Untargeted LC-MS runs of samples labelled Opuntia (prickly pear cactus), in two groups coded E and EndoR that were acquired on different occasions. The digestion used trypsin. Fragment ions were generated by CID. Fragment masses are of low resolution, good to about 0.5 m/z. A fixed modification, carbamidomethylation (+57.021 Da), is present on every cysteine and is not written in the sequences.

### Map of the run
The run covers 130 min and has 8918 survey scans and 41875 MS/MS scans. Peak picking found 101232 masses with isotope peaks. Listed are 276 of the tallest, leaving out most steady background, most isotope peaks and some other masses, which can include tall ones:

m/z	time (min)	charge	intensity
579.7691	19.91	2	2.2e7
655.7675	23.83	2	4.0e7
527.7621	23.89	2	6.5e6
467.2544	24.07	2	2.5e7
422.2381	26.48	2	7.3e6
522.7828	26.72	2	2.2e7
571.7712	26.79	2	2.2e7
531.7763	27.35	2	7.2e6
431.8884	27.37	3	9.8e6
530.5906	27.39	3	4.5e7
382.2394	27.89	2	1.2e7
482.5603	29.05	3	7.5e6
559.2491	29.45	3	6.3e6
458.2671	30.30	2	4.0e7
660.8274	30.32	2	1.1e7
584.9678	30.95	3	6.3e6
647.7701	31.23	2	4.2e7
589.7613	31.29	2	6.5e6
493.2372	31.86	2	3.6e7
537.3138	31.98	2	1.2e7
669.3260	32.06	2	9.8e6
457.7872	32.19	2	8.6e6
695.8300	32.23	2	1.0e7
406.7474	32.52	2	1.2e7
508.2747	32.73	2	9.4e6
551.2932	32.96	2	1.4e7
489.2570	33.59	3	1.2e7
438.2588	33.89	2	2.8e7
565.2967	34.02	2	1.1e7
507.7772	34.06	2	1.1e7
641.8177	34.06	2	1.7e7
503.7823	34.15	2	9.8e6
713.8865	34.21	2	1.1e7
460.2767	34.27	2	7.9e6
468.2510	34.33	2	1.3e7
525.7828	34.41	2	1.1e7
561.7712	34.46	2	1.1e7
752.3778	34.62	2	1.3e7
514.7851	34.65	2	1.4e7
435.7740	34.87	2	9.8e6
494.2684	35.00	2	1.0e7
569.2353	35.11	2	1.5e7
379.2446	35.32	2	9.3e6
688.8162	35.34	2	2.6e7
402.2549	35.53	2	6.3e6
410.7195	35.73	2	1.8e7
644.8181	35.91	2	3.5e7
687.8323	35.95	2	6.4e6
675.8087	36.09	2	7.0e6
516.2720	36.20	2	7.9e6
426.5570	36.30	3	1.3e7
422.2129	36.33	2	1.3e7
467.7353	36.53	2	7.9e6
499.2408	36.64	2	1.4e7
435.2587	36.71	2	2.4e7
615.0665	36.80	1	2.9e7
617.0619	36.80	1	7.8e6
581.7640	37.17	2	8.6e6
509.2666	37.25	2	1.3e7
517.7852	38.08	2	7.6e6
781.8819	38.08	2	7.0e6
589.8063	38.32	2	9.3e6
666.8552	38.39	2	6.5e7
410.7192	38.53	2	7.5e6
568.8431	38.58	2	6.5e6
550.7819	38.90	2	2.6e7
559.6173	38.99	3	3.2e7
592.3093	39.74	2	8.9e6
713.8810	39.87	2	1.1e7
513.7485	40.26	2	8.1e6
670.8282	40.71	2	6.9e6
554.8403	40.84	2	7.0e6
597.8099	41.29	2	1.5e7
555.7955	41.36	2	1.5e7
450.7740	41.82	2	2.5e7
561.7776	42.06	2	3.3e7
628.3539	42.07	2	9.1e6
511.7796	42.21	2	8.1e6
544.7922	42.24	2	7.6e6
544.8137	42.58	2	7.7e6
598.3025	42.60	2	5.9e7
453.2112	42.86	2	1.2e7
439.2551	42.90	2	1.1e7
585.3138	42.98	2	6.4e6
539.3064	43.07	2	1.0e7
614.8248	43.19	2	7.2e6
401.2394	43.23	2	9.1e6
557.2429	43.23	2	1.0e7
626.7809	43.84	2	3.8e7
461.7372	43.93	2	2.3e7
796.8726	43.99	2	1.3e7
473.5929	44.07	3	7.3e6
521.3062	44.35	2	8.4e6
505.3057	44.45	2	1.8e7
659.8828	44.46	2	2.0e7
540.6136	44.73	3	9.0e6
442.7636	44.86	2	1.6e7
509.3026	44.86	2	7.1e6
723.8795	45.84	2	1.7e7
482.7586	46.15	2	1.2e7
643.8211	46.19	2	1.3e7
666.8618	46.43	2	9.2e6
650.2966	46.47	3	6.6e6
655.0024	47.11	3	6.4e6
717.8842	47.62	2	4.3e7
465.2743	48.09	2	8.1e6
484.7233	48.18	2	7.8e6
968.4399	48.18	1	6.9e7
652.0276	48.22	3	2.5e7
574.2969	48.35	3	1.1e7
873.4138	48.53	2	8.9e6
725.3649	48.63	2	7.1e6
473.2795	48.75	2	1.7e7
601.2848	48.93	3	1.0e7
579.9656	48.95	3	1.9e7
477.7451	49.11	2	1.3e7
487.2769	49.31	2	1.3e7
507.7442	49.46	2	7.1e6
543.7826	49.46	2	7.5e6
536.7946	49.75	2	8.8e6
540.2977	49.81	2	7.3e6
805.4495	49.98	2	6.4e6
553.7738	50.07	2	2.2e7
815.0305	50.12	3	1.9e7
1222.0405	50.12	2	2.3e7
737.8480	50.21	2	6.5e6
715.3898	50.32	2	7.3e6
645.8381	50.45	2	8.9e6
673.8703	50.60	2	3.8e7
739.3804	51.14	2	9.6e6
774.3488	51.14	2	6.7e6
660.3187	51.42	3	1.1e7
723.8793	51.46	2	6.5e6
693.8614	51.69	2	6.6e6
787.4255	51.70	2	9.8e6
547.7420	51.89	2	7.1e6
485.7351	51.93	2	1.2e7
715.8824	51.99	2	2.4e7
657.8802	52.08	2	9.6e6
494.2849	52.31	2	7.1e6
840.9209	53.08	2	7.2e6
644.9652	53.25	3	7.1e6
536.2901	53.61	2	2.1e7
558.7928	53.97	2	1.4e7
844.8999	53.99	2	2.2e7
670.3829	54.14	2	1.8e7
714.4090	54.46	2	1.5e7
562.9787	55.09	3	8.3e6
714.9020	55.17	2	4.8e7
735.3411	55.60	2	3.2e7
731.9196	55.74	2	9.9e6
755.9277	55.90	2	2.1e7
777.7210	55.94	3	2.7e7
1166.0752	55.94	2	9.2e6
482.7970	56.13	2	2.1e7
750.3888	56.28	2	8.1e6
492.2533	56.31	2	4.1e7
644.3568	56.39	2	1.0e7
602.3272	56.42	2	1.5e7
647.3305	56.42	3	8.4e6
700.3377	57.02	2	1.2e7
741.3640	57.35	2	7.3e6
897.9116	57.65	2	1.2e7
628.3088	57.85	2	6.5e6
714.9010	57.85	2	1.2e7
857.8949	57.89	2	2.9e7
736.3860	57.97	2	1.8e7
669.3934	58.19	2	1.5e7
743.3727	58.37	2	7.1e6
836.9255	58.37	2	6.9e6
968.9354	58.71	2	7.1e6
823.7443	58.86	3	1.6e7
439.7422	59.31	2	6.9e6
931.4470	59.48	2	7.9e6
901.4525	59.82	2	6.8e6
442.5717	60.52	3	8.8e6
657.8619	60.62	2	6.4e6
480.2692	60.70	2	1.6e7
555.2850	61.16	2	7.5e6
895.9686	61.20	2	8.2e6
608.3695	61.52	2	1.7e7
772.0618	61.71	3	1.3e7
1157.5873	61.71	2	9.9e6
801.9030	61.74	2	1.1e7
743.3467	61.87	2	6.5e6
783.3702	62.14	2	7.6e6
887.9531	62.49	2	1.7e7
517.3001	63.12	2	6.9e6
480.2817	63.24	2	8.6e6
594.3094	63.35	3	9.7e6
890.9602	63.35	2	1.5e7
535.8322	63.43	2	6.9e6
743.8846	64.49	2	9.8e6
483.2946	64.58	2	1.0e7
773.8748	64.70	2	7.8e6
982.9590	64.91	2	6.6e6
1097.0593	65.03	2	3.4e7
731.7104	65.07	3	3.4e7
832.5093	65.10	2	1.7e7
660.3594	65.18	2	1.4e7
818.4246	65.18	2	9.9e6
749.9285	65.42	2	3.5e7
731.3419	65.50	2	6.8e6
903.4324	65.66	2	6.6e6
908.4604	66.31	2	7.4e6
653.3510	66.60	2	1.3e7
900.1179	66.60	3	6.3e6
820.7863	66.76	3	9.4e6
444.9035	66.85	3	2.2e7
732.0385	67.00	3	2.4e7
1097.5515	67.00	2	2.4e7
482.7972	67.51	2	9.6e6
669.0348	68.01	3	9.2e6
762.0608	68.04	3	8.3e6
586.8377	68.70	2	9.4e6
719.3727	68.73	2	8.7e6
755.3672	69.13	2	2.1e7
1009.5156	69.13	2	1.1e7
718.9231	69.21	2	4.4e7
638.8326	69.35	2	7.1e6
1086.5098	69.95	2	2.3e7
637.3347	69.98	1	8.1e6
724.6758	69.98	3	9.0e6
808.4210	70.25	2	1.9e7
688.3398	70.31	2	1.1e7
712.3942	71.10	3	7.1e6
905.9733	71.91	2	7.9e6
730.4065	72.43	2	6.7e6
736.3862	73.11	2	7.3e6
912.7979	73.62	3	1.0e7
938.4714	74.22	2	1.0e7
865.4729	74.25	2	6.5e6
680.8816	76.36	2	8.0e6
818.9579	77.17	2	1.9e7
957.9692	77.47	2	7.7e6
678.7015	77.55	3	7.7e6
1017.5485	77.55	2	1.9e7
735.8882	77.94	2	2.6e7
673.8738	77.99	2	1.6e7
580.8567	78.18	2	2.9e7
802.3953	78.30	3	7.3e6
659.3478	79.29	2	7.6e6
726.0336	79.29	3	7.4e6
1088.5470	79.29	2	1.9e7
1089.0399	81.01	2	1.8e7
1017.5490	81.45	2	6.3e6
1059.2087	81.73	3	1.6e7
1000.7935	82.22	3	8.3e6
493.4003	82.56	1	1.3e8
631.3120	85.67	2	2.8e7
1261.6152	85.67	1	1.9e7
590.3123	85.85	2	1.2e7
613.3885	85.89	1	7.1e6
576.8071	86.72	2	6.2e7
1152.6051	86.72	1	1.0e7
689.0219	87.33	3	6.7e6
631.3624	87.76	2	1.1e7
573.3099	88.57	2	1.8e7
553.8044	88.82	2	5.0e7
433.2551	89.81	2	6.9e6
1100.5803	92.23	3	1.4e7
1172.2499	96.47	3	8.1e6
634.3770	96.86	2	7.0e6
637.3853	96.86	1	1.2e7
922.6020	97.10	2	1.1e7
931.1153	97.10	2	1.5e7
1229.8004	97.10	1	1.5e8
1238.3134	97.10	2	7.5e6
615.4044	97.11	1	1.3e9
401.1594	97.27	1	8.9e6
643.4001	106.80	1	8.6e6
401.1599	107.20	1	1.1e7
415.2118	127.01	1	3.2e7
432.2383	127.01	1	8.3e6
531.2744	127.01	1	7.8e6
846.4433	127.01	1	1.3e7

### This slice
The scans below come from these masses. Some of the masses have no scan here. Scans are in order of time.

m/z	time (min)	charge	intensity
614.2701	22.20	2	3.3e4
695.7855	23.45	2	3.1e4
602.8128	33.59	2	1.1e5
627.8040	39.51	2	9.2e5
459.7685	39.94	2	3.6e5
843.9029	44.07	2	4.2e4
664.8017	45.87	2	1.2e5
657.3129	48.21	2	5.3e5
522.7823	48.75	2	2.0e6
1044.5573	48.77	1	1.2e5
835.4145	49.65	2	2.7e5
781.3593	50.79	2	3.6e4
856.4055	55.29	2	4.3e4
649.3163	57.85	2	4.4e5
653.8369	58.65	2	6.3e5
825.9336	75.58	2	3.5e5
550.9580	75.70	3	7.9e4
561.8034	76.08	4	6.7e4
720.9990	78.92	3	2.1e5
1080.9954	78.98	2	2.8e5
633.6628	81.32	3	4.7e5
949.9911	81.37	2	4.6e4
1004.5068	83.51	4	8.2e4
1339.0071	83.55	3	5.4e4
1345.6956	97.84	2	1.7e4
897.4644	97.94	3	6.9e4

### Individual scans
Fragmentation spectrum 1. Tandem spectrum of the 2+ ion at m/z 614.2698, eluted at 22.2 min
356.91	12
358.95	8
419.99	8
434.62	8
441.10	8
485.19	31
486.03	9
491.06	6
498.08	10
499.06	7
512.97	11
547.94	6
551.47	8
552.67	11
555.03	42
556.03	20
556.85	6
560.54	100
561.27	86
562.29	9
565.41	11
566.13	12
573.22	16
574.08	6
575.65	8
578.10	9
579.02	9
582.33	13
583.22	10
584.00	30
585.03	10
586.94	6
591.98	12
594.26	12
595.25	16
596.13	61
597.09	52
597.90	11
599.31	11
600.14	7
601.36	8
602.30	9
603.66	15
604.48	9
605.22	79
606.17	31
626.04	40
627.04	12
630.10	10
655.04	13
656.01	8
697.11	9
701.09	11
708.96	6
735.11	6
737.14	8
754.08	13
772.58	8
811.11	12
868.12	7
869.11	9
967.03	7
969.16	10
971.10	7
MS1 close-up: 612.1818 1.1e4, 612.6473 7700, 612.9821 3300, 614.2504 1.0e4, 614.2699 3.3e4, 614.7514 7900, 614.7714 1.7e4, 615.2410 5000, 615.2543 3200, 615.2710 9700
Peptide matches:
1. EETGGGAAGGFM(ox)K (99%)
Peaks accounted for:
ion	m/z
y3 +FM(ox)K	441.10
y4 +G	498.08
y5 +G	555.03
y6 +A	626.04
y7 +A	697.11
y8 +G	754.08
y9 +G	811.11
y10 +G	868.12
y10^2+	434.62
y11 +T	969.16
y11^2+	485.19
y8-17	737.14
b6-18	512.97
b7-18	584.00
b8-18	655.04
precursor-18^2+	605.22
y5 iso1	556.03
b7-18 iso1	585.03
y6 iso1	627.04

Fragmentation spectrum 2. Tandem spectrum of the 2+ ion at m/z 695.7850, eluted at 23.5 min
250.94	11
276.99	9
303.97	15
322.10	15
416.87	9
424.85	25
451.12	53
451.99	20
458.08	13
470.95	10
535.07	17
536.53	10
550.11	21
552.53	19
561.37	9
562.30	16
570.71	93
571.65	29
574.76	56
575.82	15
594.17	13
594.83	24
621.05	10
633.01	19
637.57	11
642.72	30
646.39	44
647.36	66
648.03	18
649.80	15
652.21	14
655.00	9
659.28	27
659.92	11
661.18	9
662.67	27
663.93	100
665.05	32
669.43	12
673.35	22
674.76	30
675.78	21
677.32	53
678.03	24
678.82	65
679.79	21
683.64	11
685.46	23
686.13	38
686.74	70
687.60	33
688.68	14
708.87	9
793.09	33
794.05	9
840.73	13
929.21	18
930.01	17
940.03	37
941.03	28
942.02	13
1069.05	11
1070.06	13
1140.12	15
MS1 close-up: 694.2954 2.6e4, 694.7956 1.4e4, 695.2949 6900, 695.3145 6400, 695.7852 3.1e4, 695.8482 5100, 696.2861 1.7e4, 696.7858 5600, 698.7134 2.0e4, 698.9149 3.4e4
Peptide matches:
1. SYAEM(ox)ENVM(ox)ER (99%)
Peaks accounted for:
ion	m/z
y4	550.11
y5 +N	663.93
y6 +E	793.09
y7 +M(ox)	940.03
y8^2+ +E	535.07
y9 +A	1140.12
y9^2+	570.71
y10^2+ +Y	652.21
b2 +SY	250.94
b3 +A	322.10
b9-17	1070.06
y2 or b3-18	303.97
y3 or b4	451.12
y8 or b9-18	1069.05
precursor-18^2+	686.74
y5 iso1	665.05
y6 iso1	794.05

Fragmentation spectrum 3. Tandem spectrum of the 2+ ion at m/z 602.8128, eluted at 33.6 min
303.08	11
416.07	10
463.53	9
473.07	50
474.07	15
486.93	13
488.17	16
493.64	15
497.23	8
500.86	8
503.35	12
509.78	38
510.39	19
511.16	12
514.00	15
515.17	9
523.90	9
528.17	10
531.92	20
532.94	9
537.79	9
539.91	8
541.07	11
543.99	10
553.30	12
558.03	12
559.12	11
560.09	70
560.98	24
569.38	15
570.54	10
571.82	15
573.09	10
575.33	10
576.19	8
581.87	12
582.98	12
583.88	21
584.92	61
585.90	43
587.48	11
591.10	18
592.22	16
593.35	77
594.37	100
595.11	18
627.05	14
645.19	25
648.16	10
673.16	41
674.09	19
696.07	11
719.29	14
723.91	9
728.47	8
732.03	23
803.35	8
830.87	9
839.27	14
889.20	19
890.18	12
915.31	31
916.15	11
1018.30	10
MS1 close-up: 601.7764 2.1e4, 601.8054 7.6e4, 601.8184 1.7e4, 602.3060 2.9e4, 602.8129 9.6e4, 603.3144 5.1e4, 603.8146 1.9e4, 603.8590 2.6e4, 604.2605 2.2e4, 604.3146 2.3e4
Peptide matches:
1. VSESEISGLQR (99%)
Peaks accounted for:
ion	m/z
y2 +QR	303.08
y3 +L	416.07
y4 +G	473.07
y5 +S	560.09
y6 +I	673.16
y8 +SE	889.20
y9 +E	1018.30
y9^2+	509.78
y10^2+ +S	553.30
b5	531.92
b6 +I	645.19
b7 +S	732.03
y9-18^2+	500.86
b5-18	514.00
b6-18	627.05
precursor-18^2+	593.35
y4 iso1	474.07
b5 iso1	532.94
y5 iso1	560.98
y6 iso1	674.09
y8 iso1	890.18

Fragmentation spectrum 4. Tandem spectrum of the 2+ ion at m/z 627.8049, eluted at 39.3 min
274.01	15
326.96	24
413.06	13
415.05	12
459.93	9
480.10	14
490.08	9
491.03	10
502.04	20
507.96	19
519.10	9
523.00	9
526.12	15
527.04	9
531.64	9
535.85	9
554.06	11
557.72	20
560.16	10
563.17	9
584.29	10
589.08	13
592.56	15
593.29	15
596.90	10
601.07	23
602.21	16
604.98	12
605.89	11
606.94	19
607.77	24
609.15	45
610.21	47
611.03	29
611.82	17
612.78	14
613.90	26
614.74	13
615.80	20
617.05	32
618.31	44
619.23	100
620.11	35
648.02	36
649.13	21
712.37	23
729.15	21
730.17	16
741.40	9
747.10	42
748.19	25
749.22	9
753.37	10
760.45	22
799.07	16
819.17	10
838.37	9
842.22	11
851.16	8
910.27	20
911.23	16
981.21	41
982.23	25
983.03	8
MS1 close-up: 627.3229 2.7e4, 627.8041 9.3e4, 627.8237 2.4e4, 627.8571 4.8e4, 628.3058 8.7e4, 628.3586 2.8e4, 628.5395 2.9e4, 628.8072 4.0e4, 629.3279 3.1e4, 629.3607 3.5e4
Peptide matches:
1. WSAYVEDGTVK (98%)
Peaks accounted for:
ion	m/z
y5	519.10
y6 +E	648.02
y7 +V	747.10
y8 +Y	910.27
y9 +A	981.21
b2 +WS	274.01
b4 +AY	507.96
b5 +V	606.94
b7 +ED	851.16
b3-18	326.96
b4-18	490.08
b5-18	589.08
precursor-18^2+	618.31
y7 iso1	748.19
y9 iso1	982.23

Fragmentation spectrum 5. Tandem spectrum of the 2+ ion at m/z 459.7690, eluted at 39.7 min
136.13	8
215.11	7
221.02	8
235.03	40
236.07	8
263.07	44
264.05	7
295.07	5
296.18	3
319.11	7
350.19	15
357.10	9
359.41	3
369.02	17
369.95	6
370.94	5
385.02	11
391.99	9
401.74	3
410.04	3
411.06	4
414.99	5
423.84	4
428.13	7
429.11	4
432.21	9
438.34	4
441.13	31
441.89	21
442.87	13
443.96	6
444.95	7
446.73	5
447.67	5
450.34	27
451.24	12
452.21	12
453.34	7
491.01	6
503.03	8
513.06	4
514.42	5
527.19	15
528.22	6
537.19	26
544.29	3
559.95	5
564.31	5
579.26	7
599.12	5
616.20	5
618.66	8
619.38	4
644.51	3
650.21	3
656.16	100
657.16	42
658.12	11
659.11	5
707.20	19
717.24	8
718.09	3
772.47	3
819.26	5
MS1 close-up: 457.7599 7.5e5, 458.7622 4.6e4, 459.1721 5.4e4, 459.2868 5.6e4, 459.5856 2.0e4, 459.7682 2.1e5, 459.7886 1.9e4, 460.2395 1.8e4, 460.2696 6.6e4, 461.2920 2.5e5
Peptide matches:
1. VYEVPALK (75%)
Peaks accounted for:
ion	m/z
y4	428.13
y5 +V	527.19
y6 +E	656.16
y7 +Y	819.26
b2 +VY	263.07
b3 +E	391.99
b4 +V	491.01
b7 +PAL	772.47
a2	235.03
y5 iso1	528.22
y6 iso1	657.16

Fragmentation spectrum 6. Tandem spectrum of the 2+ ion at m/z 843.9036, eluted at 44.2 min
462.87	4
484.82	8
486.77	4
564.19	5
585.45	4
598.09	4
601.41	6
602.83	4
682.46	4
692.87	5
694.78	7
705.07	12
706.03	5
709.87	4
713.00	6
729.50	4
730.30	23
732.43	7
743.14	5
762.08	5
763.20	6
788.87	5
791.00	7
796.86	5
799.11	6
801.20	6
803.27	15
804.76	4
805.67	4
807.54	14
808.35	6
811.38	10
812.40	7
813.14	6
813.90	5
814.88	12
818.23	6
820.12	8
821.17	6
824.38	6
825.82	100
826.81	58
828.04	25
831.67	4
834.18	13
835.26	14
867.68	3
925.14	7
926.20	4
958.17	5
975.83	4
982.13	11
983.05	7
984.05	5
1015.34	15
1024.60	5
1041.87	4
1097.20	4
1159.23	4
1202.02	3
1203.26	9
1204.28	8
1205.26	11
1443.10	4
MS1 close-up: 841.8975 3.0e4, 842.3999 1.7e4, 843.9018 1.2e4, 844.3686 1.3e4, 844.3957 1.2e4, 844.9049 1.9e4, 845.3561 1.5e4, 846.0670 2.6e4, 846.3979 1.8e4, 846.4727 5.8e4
Peptide matches: no peptide assigned

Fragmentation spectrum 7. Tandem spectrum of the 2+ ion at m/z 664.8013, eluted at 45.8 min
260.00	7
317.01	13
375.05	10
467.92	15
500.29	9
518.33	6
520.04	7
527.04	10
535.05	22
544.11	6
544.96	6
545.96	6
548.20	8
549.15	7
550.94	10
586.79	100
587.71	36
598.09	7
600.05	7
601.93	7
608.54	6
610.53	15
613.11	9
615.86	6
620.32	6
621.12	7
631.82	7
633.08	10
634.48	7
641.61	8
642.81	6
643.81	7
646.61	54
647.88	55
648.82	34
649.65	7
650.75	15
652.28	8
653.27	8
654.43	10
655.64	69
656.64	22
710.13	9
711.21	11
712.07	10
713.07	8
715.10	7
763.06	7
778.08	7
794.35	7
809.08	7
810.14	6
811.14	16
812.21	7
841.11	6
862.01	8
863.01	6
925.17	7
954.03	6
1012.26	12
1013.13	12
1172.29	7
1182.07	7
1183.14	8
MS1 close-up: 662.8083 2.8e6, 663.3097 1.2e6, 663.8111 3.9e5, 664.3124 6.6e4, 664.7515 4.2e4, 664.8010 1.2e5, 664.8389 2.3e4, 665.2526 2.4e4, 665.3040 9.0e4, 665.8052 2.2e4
Peptide matches:
1. GVCSNYLCDLK (99%)
Peaks accounted for:
ion	m/z
y2 +LK	260.00
y3 +D	375.05
y4 +C	535.05
y5 +L	647.88
y6 +Y	811.14
y7 +N	925.17
y8 +S	1012.26
y9 +C	1172.29
y9^2+	586.79
b3 +GVC	317.01
b8	954.03
precursor-18^2+	655.64
y6 iso1	812.21

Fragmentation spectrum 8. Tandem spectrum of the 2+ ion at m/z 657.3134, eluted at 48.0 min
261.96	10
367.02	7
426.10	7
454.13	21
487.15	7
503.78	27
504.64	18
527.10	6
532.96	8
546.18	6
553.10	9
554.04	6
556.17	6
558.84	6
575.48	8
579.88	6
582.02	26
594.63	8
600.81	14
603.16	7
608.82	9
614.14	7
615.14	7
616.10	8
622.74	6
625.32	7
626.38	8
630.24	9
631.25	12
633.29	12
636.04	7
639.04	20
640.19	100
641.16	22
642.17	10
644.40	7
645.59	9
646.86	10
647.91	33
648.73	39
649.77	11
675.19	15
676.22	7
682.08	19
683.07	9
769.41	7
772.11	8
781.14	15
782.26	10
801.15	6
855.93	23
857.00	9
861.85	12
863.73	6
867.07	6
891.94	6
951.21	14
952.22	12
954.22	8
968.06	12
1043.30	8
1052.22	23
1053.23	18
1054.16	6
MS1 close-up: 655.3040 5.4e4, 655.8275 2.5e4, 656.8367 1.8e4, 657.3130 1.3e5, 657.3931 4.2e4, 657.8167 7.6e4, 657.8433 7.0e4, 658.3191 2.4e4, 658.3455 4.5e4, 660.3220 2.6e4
Peptide matches:
1. NM(ox)TGLVEWYGK (99%)
Peaks accounted for:
ion	m/z
y3 +YGK	367.02
y4 +W	553.10
y5 +E	682.08
y6 +V	781.14
y8 +GL	951.21
y9 +T	1052.22
b2 +NM(ox)	261.96
b5 +TGL	532.96
b6-18	614.14
precursor-18^2+	647.91
y5 iso1	683.07
y9 iso1	1053.23

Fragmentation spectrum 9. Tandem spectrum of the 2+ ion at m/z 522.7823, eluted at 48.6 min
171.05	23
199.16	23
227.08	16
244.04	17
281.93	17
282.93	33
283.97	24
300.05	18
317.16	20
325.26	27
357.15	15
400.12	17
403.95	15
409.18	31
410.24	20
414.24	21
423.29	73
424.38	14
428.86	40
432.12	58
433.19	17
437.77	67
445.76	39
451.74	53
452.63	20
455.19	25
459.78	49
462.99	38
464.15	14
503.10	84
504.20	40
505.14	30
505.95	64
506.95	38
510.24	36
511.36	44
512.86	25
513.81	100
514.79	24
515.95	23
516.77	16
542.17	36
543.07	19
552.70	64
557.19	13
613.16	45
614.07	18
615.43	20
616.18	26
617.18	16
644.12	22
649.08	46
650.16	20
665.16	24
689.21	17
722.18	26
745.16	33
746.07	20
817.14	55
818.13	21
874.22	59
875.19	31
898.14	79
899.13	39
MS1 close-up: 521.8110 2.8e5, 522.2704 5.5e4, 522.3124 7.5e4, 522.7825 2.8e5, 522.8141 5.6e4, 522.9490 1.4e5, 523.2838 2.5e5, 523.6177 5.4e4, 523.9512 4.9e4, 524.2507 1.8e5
Peptide matches:
1. GIEELADAVK (99%)
Peaks accounted for:
ion	m/z
y3 +AVK	317.16
y4 +D	432.12
y5 +A	503.10
y6 +L	616.18
y7 +E	745.16
y8 +E	874.22
y8^2+	437.77
b2 +GI	171.05
b3 +E	300.05
b4 +E	428.86
b5 +L	542.17
b6 +A	613.16
b9 +DAV	898.14
b3-18	281.93
precursor-18^2+	513.81
y4 iso1	433.19
b6 iso1	614.07
y7 iso1	746.07
y8 iso1	875.19
b9 iso1	899.13

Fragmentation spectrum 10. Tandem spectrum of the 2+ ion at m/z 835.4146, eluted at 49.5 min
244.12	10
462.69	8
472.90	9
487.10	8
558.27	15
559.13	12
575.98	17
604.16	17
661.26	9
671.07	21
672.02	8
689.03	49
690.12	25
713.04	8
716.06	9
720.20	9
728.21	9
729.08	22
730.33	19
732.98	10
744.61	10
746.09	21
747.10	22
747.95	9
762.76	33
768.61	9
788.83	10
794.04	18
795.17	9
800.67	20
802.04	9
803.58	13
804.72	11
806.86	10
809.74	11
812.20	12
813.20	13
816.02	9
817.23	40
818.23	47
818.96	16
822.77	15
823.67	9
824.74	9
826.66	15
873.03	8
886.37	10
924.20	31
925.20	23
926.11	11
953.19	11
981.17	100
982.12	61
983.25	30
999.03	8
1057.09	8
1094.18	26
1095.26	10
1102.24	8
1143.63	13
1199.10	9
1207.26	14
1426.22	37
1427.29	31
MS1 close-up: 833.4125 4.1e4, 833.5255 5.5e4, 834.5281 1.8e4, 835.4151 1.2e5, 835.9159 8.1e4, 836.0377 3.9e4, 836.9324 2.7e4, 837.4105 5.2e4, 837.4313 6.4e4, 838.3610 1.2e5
Peptide matches:
1. SDMELLGPNNQNLPK (99%)
Peaks accounted for:
ion	m/z
y6	713.04
y8 +PN	924.20
y8^2+	462.69
y9 +G	981.17
y11^2+ +LL	604.16
b5	575.98
b6 +L	689.03
b7 +G	746.09
b13	1426.22
b6-18	671.07
b6-18 iso1	672.02
b6 iso1	690.12
y8 iso1	925.20
y9 iso1	982.12
b13 iso1	1427.29

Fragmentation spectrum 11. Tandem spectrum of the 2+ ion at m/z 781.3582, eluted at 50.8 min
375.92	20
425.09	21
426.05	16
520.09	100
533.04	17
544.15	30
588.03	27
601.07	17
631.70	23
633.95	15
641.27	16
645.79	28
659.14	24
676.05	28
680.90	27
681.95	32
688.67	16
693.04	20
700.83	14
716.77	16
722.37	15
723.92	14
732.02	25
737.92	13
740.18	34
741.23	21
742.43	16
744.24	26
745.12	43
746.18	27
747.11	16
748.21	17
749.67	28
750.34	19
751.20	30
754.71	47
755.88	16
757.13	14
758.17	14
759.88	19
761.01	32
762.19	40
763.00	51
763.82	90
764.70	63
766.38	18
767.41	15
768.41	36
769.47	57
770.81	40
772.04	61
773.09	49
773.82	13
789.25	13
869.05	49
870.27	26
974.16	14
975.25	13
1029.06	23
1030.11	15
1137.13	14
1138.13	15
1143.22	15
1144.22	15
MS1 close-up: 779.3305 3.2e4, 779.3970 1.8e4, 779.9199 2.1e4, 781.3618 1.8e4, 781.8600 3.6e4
Peptide matches:
1. AEAFNCPIAYYSR (99%)
Peaks accounted for:
ion	m/z
y3 +YSR	425.09
y4 +Y	588.03
y5 +A	659.14
y7 +PI	869.05
y8 +C	1029.06
y9 +N	1143.22
y10^2+ +F	645.79
b5	533.04
b6 +C	693.04
b9 +PIA	974.16
b10 +Y	1137.13
b6-17	676.05
y8 iso1	1030.11

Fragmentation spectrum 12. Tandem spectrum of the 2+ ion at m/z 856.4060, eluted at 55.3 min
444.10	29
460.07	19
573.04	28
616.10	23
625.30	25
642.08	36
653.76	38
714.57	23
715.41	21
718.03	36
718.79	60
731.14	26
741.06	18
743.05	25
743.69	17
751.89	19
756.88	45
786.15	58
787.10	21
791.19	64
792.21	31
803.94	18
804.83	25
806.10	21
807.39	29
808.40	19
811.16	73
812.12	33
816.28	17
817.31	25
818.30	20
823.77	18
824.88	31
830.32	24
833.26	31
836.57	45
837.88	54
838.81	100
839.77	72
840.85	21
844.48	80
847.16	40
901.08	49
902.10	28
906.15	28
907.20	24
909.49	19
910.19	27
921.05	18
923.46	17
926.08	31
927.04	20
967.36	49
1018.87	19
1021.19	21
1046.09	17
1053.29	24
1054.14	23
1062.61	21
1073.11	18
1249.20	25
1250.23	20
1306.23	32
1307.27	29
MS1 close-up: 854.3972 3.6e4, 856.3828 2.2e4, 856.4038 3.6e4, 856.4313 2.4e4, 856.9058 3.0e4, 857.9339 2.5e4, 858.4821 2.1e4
Peptide matches:
1. LYEGPMDDPYATAIR (99%)
Peaks accounted for:
ion	m/z
y4	460.07
y7 +PYA	791.19
y11^2+	625.30
y12^2+ +G	653.76
y13^2+ +E	718.79
precursor-18^2+	847.16
y7 iso1	792.21

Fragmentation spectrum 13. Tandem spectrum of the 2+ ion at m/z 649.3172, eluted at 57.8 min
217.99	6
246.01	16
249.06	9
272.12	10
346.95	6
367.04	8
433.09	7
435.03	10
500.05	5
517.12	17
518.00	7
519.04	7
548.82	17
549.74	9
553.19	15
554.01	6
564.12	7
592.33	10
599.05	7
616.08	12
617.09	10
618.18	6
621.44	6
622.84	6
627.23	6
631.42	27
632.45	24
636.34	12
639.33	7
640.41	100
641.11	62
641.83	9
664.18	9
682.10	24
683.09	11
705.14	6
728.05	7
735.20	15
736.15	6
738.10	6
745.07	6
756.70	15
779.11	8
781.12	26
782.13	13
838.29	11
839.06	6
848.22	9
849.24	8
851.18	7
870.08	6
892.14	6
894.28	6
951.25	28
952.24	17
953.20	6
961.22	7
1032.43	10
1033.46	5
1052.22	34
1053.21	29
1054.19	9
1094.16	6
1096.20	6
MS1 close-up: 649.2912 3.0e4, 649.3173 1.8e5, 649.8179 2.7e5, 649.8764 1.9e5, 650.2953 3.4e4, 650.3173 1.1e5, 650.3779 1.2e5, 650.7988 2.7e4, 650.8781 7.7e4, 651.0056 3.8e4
Against scan 8, this peptide measures about 15.99 Da lighter. The peaks in common include scan 8's y3, y4, y5, y6, y8 and y9. Moved by the same mass: scan 8's b2 to 246.01, b5 to 517.12.
Peptide matches:
1. NMTGLVEWYGK (99%)
Peaks accounted for:
ion	m/z
y3 +YGK	367.04
y4 +W	553.19
y5 +E	682.10
y6 +V	781.12
y7 +L	894.28
y8 +G	951.25
y9 +T	1052.22
y10^2+ +M	592.33
b2 +NM	246.01
b3 +T	346.95
b5 +GL	517.12
b6 +V	616.08
b7 +E	745.07
b9 +WY	1094.16
y5-18	664.18
b5-17	500.05
b6-17	599.05
b7-17	728.05
a2	217.99
precursor-18^2+	640.41
precursor-17^2+	641.11
b5 iso1	518.00
y4 iso1	554.01
y5 iso1	683.09
y6 iso1	782.13
y8 iso1	952.24

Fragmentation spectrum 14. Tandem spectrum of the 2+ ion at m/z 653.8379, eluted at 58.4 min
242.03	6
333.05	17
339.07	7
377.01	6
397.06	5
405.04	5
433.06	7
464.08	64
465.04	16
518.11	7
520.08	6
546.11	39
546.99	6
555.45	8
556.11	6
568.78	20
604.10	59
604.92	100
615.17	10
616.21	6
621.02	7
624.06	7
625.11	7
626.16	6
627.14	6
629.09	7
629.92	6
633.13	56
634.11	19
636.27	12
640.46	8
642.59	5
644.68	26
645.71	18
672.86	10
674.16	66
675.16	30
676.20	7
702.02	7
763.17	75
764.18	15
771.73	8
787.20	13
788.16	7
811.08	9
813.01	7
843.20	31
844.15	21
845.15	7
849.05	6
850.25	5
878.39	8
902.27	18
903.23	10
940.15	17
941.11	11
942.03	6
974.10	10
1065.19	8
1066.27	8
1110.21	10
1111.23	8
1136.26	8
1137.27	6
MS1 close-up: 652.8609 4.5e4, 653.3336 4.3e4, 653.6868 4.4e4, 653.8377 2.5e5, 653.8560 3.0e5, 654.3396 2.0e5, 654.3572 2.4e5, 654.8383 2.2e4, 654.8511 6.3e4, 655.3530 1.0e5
Peptide matches:
1. VPGIESVYEWK (55%)
Peaks accounted for:
ion	m/z
y2 +WK	333.05
y6	811.08
y7 +E	940.15
y9 +GI	1110.21
y10^2+ +P	604.10
b9	974.10
a4	339.07
precursor-18^2+	644.68
y7 iso1	941.11
y9 iso1	1111.23

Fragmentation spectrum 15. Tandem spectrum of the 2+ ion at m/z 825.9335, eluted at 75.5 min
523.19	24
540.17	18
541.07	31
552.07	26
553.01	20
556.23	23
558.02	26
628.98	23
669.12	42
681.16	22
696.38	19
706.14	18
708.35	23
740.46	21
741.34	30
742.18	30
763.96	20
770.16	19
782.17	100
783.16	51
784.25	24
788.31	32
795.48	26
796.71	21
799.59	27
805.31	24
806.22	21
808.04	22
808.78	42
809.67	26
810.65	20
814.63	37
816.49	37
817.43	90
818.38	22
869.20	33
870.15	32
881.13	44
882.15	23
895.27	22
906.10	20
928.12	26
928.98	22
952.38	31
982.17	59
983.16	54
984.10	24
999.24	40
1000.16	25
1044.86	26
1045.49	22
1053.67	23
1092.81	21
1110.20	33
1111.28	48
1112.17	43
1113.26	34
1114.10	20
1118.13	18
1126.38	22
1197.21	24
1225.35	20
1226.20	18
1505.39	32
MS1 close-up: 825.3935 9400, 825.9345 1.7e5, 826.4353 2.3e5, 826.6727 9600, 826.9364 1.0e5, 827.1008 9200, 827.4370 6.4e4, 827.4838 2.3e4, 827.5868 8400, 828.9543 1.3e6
Peptide matches:
1. GLAADLQTVTEEYIK (99%)
Peaks accounted for:
ion	m/z
y4	552.07
y5 +E	681.16
y6 +T	782.17
y7 +V	881.13
y8 +T	982.17
y9 +Q	1110.20
b6	541.07
b7 +Q	669.12
b8 +T	770.16
b9 +V	869.20
precursor-18^2+	816.49
y6 iso1	783.16
y7 iso1	882.15

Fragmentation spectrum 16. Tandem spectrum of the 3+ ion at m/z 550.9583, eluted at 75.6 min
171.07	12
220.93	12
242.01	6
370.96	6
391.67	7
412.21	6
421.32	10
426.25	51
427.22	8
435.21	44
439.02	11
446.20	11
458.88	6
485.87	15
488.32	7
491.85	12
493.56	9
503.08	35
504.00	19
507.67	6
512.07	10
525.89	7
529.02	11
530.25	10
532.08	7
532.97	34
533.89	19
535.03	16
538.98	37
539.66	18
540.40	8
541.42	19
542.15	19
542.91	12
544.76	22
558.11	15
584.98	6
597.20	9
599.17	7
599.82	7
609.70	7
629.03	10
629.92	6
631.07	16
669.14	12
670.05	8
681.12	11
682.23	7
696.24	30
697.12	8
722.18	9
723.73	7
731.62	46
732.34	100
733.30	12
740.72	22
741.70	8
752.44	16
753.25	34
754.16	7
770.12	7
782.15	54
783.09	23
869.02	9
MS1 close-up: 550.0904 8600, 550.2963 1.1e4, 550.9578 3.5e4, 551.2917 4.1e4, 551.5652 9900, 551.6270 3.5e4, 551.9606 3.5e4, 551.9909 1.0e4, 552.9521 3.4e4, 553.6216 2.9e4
Peptide matches:
1. GLAADLQTVTEEYIK (99%)
Peaks accounted for:
ion	m/z
y5	681.12
y6 +T	782.15
y6^2+	391.67
y8^2+ +TV	491.85
y13^2+	740.72
b2 +GL	171.07
b9^2+	435.21
b10^2+ +T	485.87
b13^2+ +EEY	696.24
b14^2+ +I	753.25
b9-18^2+	426.25
b6 or b11-18^2+	541.42
y6 iso1	783.09

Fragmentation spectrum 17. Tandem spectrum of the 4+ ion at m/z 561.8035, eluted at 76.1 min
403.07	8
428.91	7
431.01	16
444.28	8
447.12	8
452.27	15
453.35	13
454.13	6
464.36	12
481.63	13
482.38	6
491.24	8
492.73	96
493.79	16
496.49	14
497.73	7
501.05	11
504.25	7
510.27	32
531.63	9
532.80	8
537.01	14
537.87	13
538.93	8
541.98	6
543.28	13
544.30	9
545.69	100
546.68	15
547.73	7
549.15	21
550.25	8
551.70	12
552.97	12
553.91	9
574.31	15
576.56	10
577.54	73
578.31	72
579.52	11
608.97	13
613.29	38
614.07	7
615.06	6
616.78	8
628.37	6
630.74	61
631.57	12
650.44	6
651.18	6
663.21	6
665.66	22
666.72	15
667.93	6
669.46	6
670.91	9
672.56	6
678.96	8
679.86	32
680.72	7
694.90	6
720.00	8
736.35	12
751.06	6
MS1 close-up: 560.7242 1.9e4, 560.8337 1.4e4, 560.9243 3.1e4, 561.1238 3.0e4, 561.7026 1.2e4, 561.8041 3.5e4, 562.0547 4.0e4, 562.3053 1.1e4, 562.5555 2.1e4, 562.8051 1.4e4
Peptide matches:
1. GIGHAIVEELAGLGAIVHTCAR (99%)
Peaks accounted for:
ion	m/z
y9^2+	492.73
y12^2+ +AGL	613.29
b10^2+	510.27
b11^2+ +A	545.69
b13^2+ +GL	630.74

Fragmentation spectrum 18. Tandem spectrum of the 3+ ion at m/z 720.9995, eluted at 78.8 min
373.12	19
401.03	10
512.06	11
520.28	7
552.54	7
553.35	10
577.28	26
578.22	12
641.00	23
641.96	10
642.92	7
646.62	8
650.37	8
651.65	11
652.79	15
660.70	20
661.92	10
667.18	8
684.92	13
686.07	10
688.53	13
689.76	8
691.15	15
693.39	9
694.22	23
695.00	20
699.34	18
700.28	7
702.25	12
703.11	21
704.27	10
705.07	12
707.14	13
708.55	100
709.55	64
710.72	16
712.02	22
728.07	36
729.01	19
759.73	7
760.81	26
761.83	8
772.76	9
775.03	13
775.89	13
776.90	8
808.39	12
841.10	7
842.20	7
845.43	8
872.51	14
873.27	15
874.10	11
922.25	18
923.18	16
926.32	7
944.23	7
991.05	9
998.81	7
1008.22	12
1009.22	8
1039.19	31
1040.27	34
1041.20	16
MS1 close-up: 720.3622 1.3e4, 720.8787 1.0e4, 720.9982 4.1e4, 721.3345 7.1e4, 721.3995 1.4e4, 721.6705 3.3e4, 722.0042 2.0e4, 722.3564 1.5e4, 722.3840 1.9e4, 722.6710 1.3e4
Peptide matches:
1. QAFDEAISELDTLSEDSYK (90%)
Peaks accounted for:
ion	m/z
y4	512.06
y6 +SE	728.07
y11^2+	650.37
b14^2+	760.81
b17^2+ +EDS	926.32
y9-18^2+	520.28
b13-18^2+	708.55
b18^2+ or y18-18^2+	1008.22
y6 iso1	729.01

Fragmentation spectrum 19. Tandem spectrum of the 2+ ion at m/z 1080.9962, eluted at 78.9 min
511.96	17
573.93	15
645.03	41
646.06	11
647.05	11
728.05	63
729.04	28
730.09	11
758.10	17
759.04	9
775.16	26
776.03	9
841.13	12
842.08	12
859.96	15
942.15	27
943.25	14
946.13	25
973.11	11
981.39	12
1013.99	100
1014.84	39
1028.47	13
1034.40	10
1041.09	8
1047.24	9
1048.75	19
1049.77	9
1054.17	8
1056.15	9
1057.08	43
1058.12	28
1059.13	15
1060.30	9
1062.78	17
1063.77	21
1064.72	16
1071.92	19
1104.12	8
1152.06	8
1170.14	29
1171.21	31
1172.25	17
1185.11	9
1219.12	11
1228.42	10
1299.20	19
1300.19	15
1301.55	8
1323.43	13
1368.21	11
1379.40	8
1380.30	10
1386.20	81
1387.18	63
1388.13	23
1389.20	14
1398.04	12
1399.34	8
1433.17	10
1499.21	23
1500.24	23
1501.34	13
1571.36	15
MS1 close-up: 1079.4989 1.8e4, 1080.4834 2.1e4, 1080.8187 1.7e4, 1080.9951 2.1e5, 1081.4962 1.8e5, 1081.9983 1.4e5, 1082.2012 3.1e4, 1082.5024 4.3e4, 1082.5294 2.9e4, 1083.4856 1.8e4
Peptide matches:
1. QAFDEAISELDTLSEDSYK (99%)
Peaks accounted for:
ion	m/z
y4	511.96
y6 +SE	728.05
y7 +L	841.13
y8 +T	942.15
y9 +D	1057.08
y10 +L	1170.14
y11 +E	1299.20
y12 +S	1386.20
y17^2+	981.39
b7	775.16
b10 +SEL	1104.12
b11 +D	1219.12
b5-17	573.93
b6-17	645.03
b7-17	758.10
b9-18	973.11
precursor-18^2+	1071.92
b6-17 iso1	646.06
y6 iso1	729.04
b7-17 iso1	759.04
b7 iso1	776.03
y8 iso1	943.25
y9 iso1	1058.12
y11 iso1	1300.19
y12 iso1	1387.18

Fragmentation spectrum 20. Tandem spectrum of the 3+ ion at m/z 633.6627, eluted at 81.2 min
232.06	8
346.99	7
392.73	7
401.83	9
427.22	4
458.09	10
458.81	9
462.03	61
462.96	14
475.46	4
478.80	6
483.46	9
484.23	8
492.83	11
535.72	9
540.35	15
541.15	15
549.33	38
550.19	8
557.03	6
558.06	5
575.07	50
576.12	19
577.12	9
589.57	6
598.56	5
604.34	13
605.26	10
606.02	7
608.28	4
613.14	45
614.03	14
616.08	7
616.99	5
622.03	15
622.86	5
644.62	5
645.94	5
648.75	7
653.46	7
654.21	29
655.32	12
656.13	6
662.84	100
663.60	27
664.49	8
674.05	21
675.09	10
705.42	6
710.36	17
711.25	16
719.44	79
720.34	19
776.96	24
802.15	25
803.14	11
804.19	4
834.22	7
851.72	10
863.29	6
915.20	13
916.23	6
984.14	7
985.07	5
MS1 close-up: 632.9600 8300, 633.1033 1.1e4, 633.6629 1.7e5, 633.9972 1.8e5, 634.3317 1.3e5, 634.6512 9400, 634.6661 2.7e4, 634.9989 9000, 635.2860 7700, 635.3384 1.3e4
Peptide matches:
1. AHSNVFNTLLQVLDDGR (99%)
Peaks accounted for:
ion	m/z
y2 +GR	232.06
y3 +D	346.99
y4 +D	462.03
y5 +L	575.07
y6 +V	674.05
y7 +Q	802.15
y8 +L	915.20
y8^2+	458.09
y11^2+ +NTL	622.03
b9	984.14
b9^2+	492.83
b10^2+ +L	549.33
b11^2+ +Q	613.14
b12^2+ +V	662.84
b13^2+ +L	719.44
b14^2+ +D	776.96
b15^2+ +D	834.22
y5-18	557.03
b13-18^2+	710.36
y4 iso1	462.96
y5 iso1	576.12
y6 iso1	675.09
y7 iso1	803.14
y8 iso1	916.23
b9 iso1	985.07

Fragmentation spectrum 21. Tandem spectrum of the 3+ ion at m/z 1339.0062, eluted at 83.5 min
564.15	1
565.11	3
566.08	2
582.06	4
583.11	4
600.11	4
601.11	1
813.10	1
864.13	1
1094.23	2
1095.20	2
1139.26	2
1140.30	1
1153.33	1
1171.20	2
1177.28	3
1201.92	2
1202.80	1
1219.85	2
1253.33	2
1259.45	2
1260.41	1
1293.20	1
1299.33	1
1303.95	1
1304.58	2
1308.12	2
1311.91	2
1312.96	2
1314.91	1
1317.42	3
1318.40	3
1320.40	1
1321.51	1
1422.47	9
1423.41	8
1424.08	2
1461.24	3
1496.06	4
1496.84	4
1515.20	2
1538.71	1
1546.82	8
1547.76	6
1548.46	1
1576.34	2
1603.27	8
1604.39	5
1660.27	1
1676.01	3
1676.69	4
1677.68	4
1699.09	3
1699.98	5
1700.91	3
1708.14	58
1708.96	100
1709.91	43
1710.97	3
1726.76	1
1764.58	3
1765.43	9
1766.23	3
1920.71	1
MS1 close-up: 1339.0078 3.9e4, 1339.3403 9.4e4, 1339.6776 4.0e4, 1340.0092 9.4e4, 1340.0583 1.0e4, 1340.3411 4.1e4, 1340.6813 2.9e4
Peptide matches:
1. GSITQIPILTM(ox)PNDDITHPTPDLTGYITEGQIYIDR (90%)
Peaks accounted for:
ion	m/z
y19^2+	1095.20
y23^2+	1317.42
y25^2+ +PN	1422.47
y26^2+ +M(ox)	1496.06
y27^2+ +T	1546.82
y28^2+ +L	1603.27
y30^2+ +PI	1708.14
y30^3+	1139.26
b27^2+	1461.24
b29^2+ +TE	1576.34

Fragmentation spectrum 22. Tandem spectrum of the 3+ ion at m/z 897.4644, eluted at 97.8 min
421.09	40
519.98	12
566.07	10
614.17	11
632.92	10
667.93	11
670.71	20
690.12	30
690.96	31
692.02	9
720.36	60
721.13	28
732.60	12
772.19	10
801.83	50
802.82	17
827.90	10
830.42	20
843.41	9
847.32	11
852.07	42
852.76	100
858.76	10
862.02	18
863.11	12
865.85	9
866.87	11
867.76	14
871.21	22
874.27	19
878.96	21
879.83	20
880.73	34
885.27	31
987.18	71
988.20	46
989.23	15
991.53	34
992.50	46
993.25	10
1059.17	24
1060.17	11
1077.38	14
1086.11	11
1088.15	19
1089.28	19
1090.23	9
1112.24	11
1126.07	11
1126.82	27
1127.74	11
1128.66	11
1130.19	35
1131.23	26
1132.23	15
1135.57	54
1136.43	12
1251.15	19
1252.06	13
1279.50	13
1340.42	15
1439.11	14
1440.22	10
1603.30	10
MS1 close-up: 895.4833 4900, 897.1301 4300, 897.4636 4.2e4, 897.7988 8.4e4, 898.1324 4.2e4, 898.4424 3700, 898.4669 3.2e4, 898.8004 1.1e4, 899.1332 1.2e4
Peptide matches:
1. VLIDNIEDFAPIVYTPTVGLVCQN (90%)
Peaks accounted for:
ion	m/z
y3 +CQN	421.09
y4 +V	519.98
y5 +L	632.92
y6 +G	690.12
y9 +PTV	987.18
y10 +T	1088.15
y11 +Y	1251.15
b9	1059.17
b10 +A	1130.19
b12 +PI	1340.42
b12^2+	670.71
b13^2+ +V	720.36
b14^2+ +Y	801.83
b15^2+ +T	852.76
b20^2+	1086.11
b21^2+ +V	1135.57
b23^2+ +CQ	1279.50
b10-18	1112.24
b15-18^2+	843.41
y9 iso1	988.20
b9 iso1	1060.17
b10 iso1	1131.23
y11 iso1	1252.06

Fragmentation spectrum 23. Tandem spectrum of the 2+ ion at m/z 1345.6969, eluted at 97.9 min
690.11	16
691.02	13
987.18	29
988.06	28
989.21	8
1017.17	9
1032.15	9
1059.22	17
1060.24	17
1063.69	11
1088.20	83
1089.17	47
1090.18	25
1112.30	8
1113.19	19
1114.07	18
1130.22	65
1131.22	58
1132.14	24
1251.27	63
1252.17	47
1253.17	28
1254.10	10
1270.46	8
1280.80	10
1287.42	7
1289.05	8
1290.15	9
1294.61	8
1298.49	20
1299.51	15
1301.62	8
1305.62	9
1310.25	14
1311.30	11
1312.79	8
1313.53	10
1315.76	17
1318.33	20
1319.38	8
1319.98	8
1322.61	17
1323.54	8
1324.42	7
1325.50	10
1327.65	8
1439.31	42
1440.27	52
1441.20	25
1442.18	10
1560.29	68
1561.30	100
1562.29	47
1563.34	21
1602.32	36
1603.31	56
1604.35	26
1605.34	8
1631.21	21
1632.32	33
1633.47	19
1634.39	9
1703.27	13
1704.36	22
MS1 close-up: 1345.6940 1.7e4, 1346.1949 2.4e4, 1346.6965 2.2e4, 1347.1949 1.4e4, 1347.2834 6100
Peptide matches: none found

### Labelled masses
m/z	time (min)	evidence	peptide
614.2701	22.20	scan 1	EETGGGAAGGFM(ox)K
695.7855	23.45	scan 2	SYAEM(ox)ENVM(ox)ER
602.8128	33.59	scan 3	VSESEISGLQR
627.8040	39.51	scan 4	WSAYVEDGTVK
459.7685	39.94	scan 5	VYEVPALK (uncertain)
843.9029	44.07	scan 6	unassigned
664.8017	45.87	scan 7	GVCSNYLCDLK
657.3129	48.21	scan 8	NM(ox)TGLVEWYGK
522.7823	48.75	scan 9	GIEELADAVK
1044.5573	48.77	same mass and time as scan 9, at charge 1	GIEELADAVK
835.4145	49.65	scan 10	SDMELLGPNNQNLPK
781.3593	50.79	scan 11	AEAFNCPIAYYSR
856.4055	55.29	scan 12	LYEGPMDDPYATAIR
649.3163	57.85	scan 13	NMTGLVEWYGK
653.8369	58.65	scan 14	VPGIESVYEWK (uncertain)
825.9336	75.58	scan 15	GLAADLQTVTEEYIK
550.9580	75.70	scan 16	GLAADLQTVTEEYIK
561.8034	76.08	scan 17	GIGHAIVEELAGLGAIVHTCAR
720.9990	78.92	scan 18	QAFDEAISELDTLSEDSYK
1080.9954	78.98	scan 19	QAFDEAISELDTLSEDSYK
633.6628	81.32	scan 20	AHSNVFNTLLQVLDDGR
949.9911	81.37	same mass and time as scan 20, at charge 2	AHSNVFNTLLQVLDDGR
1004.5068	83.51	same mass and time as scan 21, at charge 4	GSITQIPILTM(ox)PNDDITHPTPDLTGYITEGQIYIDR
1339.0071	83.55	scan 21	GSITQIPILTM(ox)PNDDITHPTPDLTGYITEGQIYIDR
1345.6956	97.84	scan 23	unassigned
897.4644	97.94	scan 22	VLIDNIEDFAPIVYTPTVGLVCQN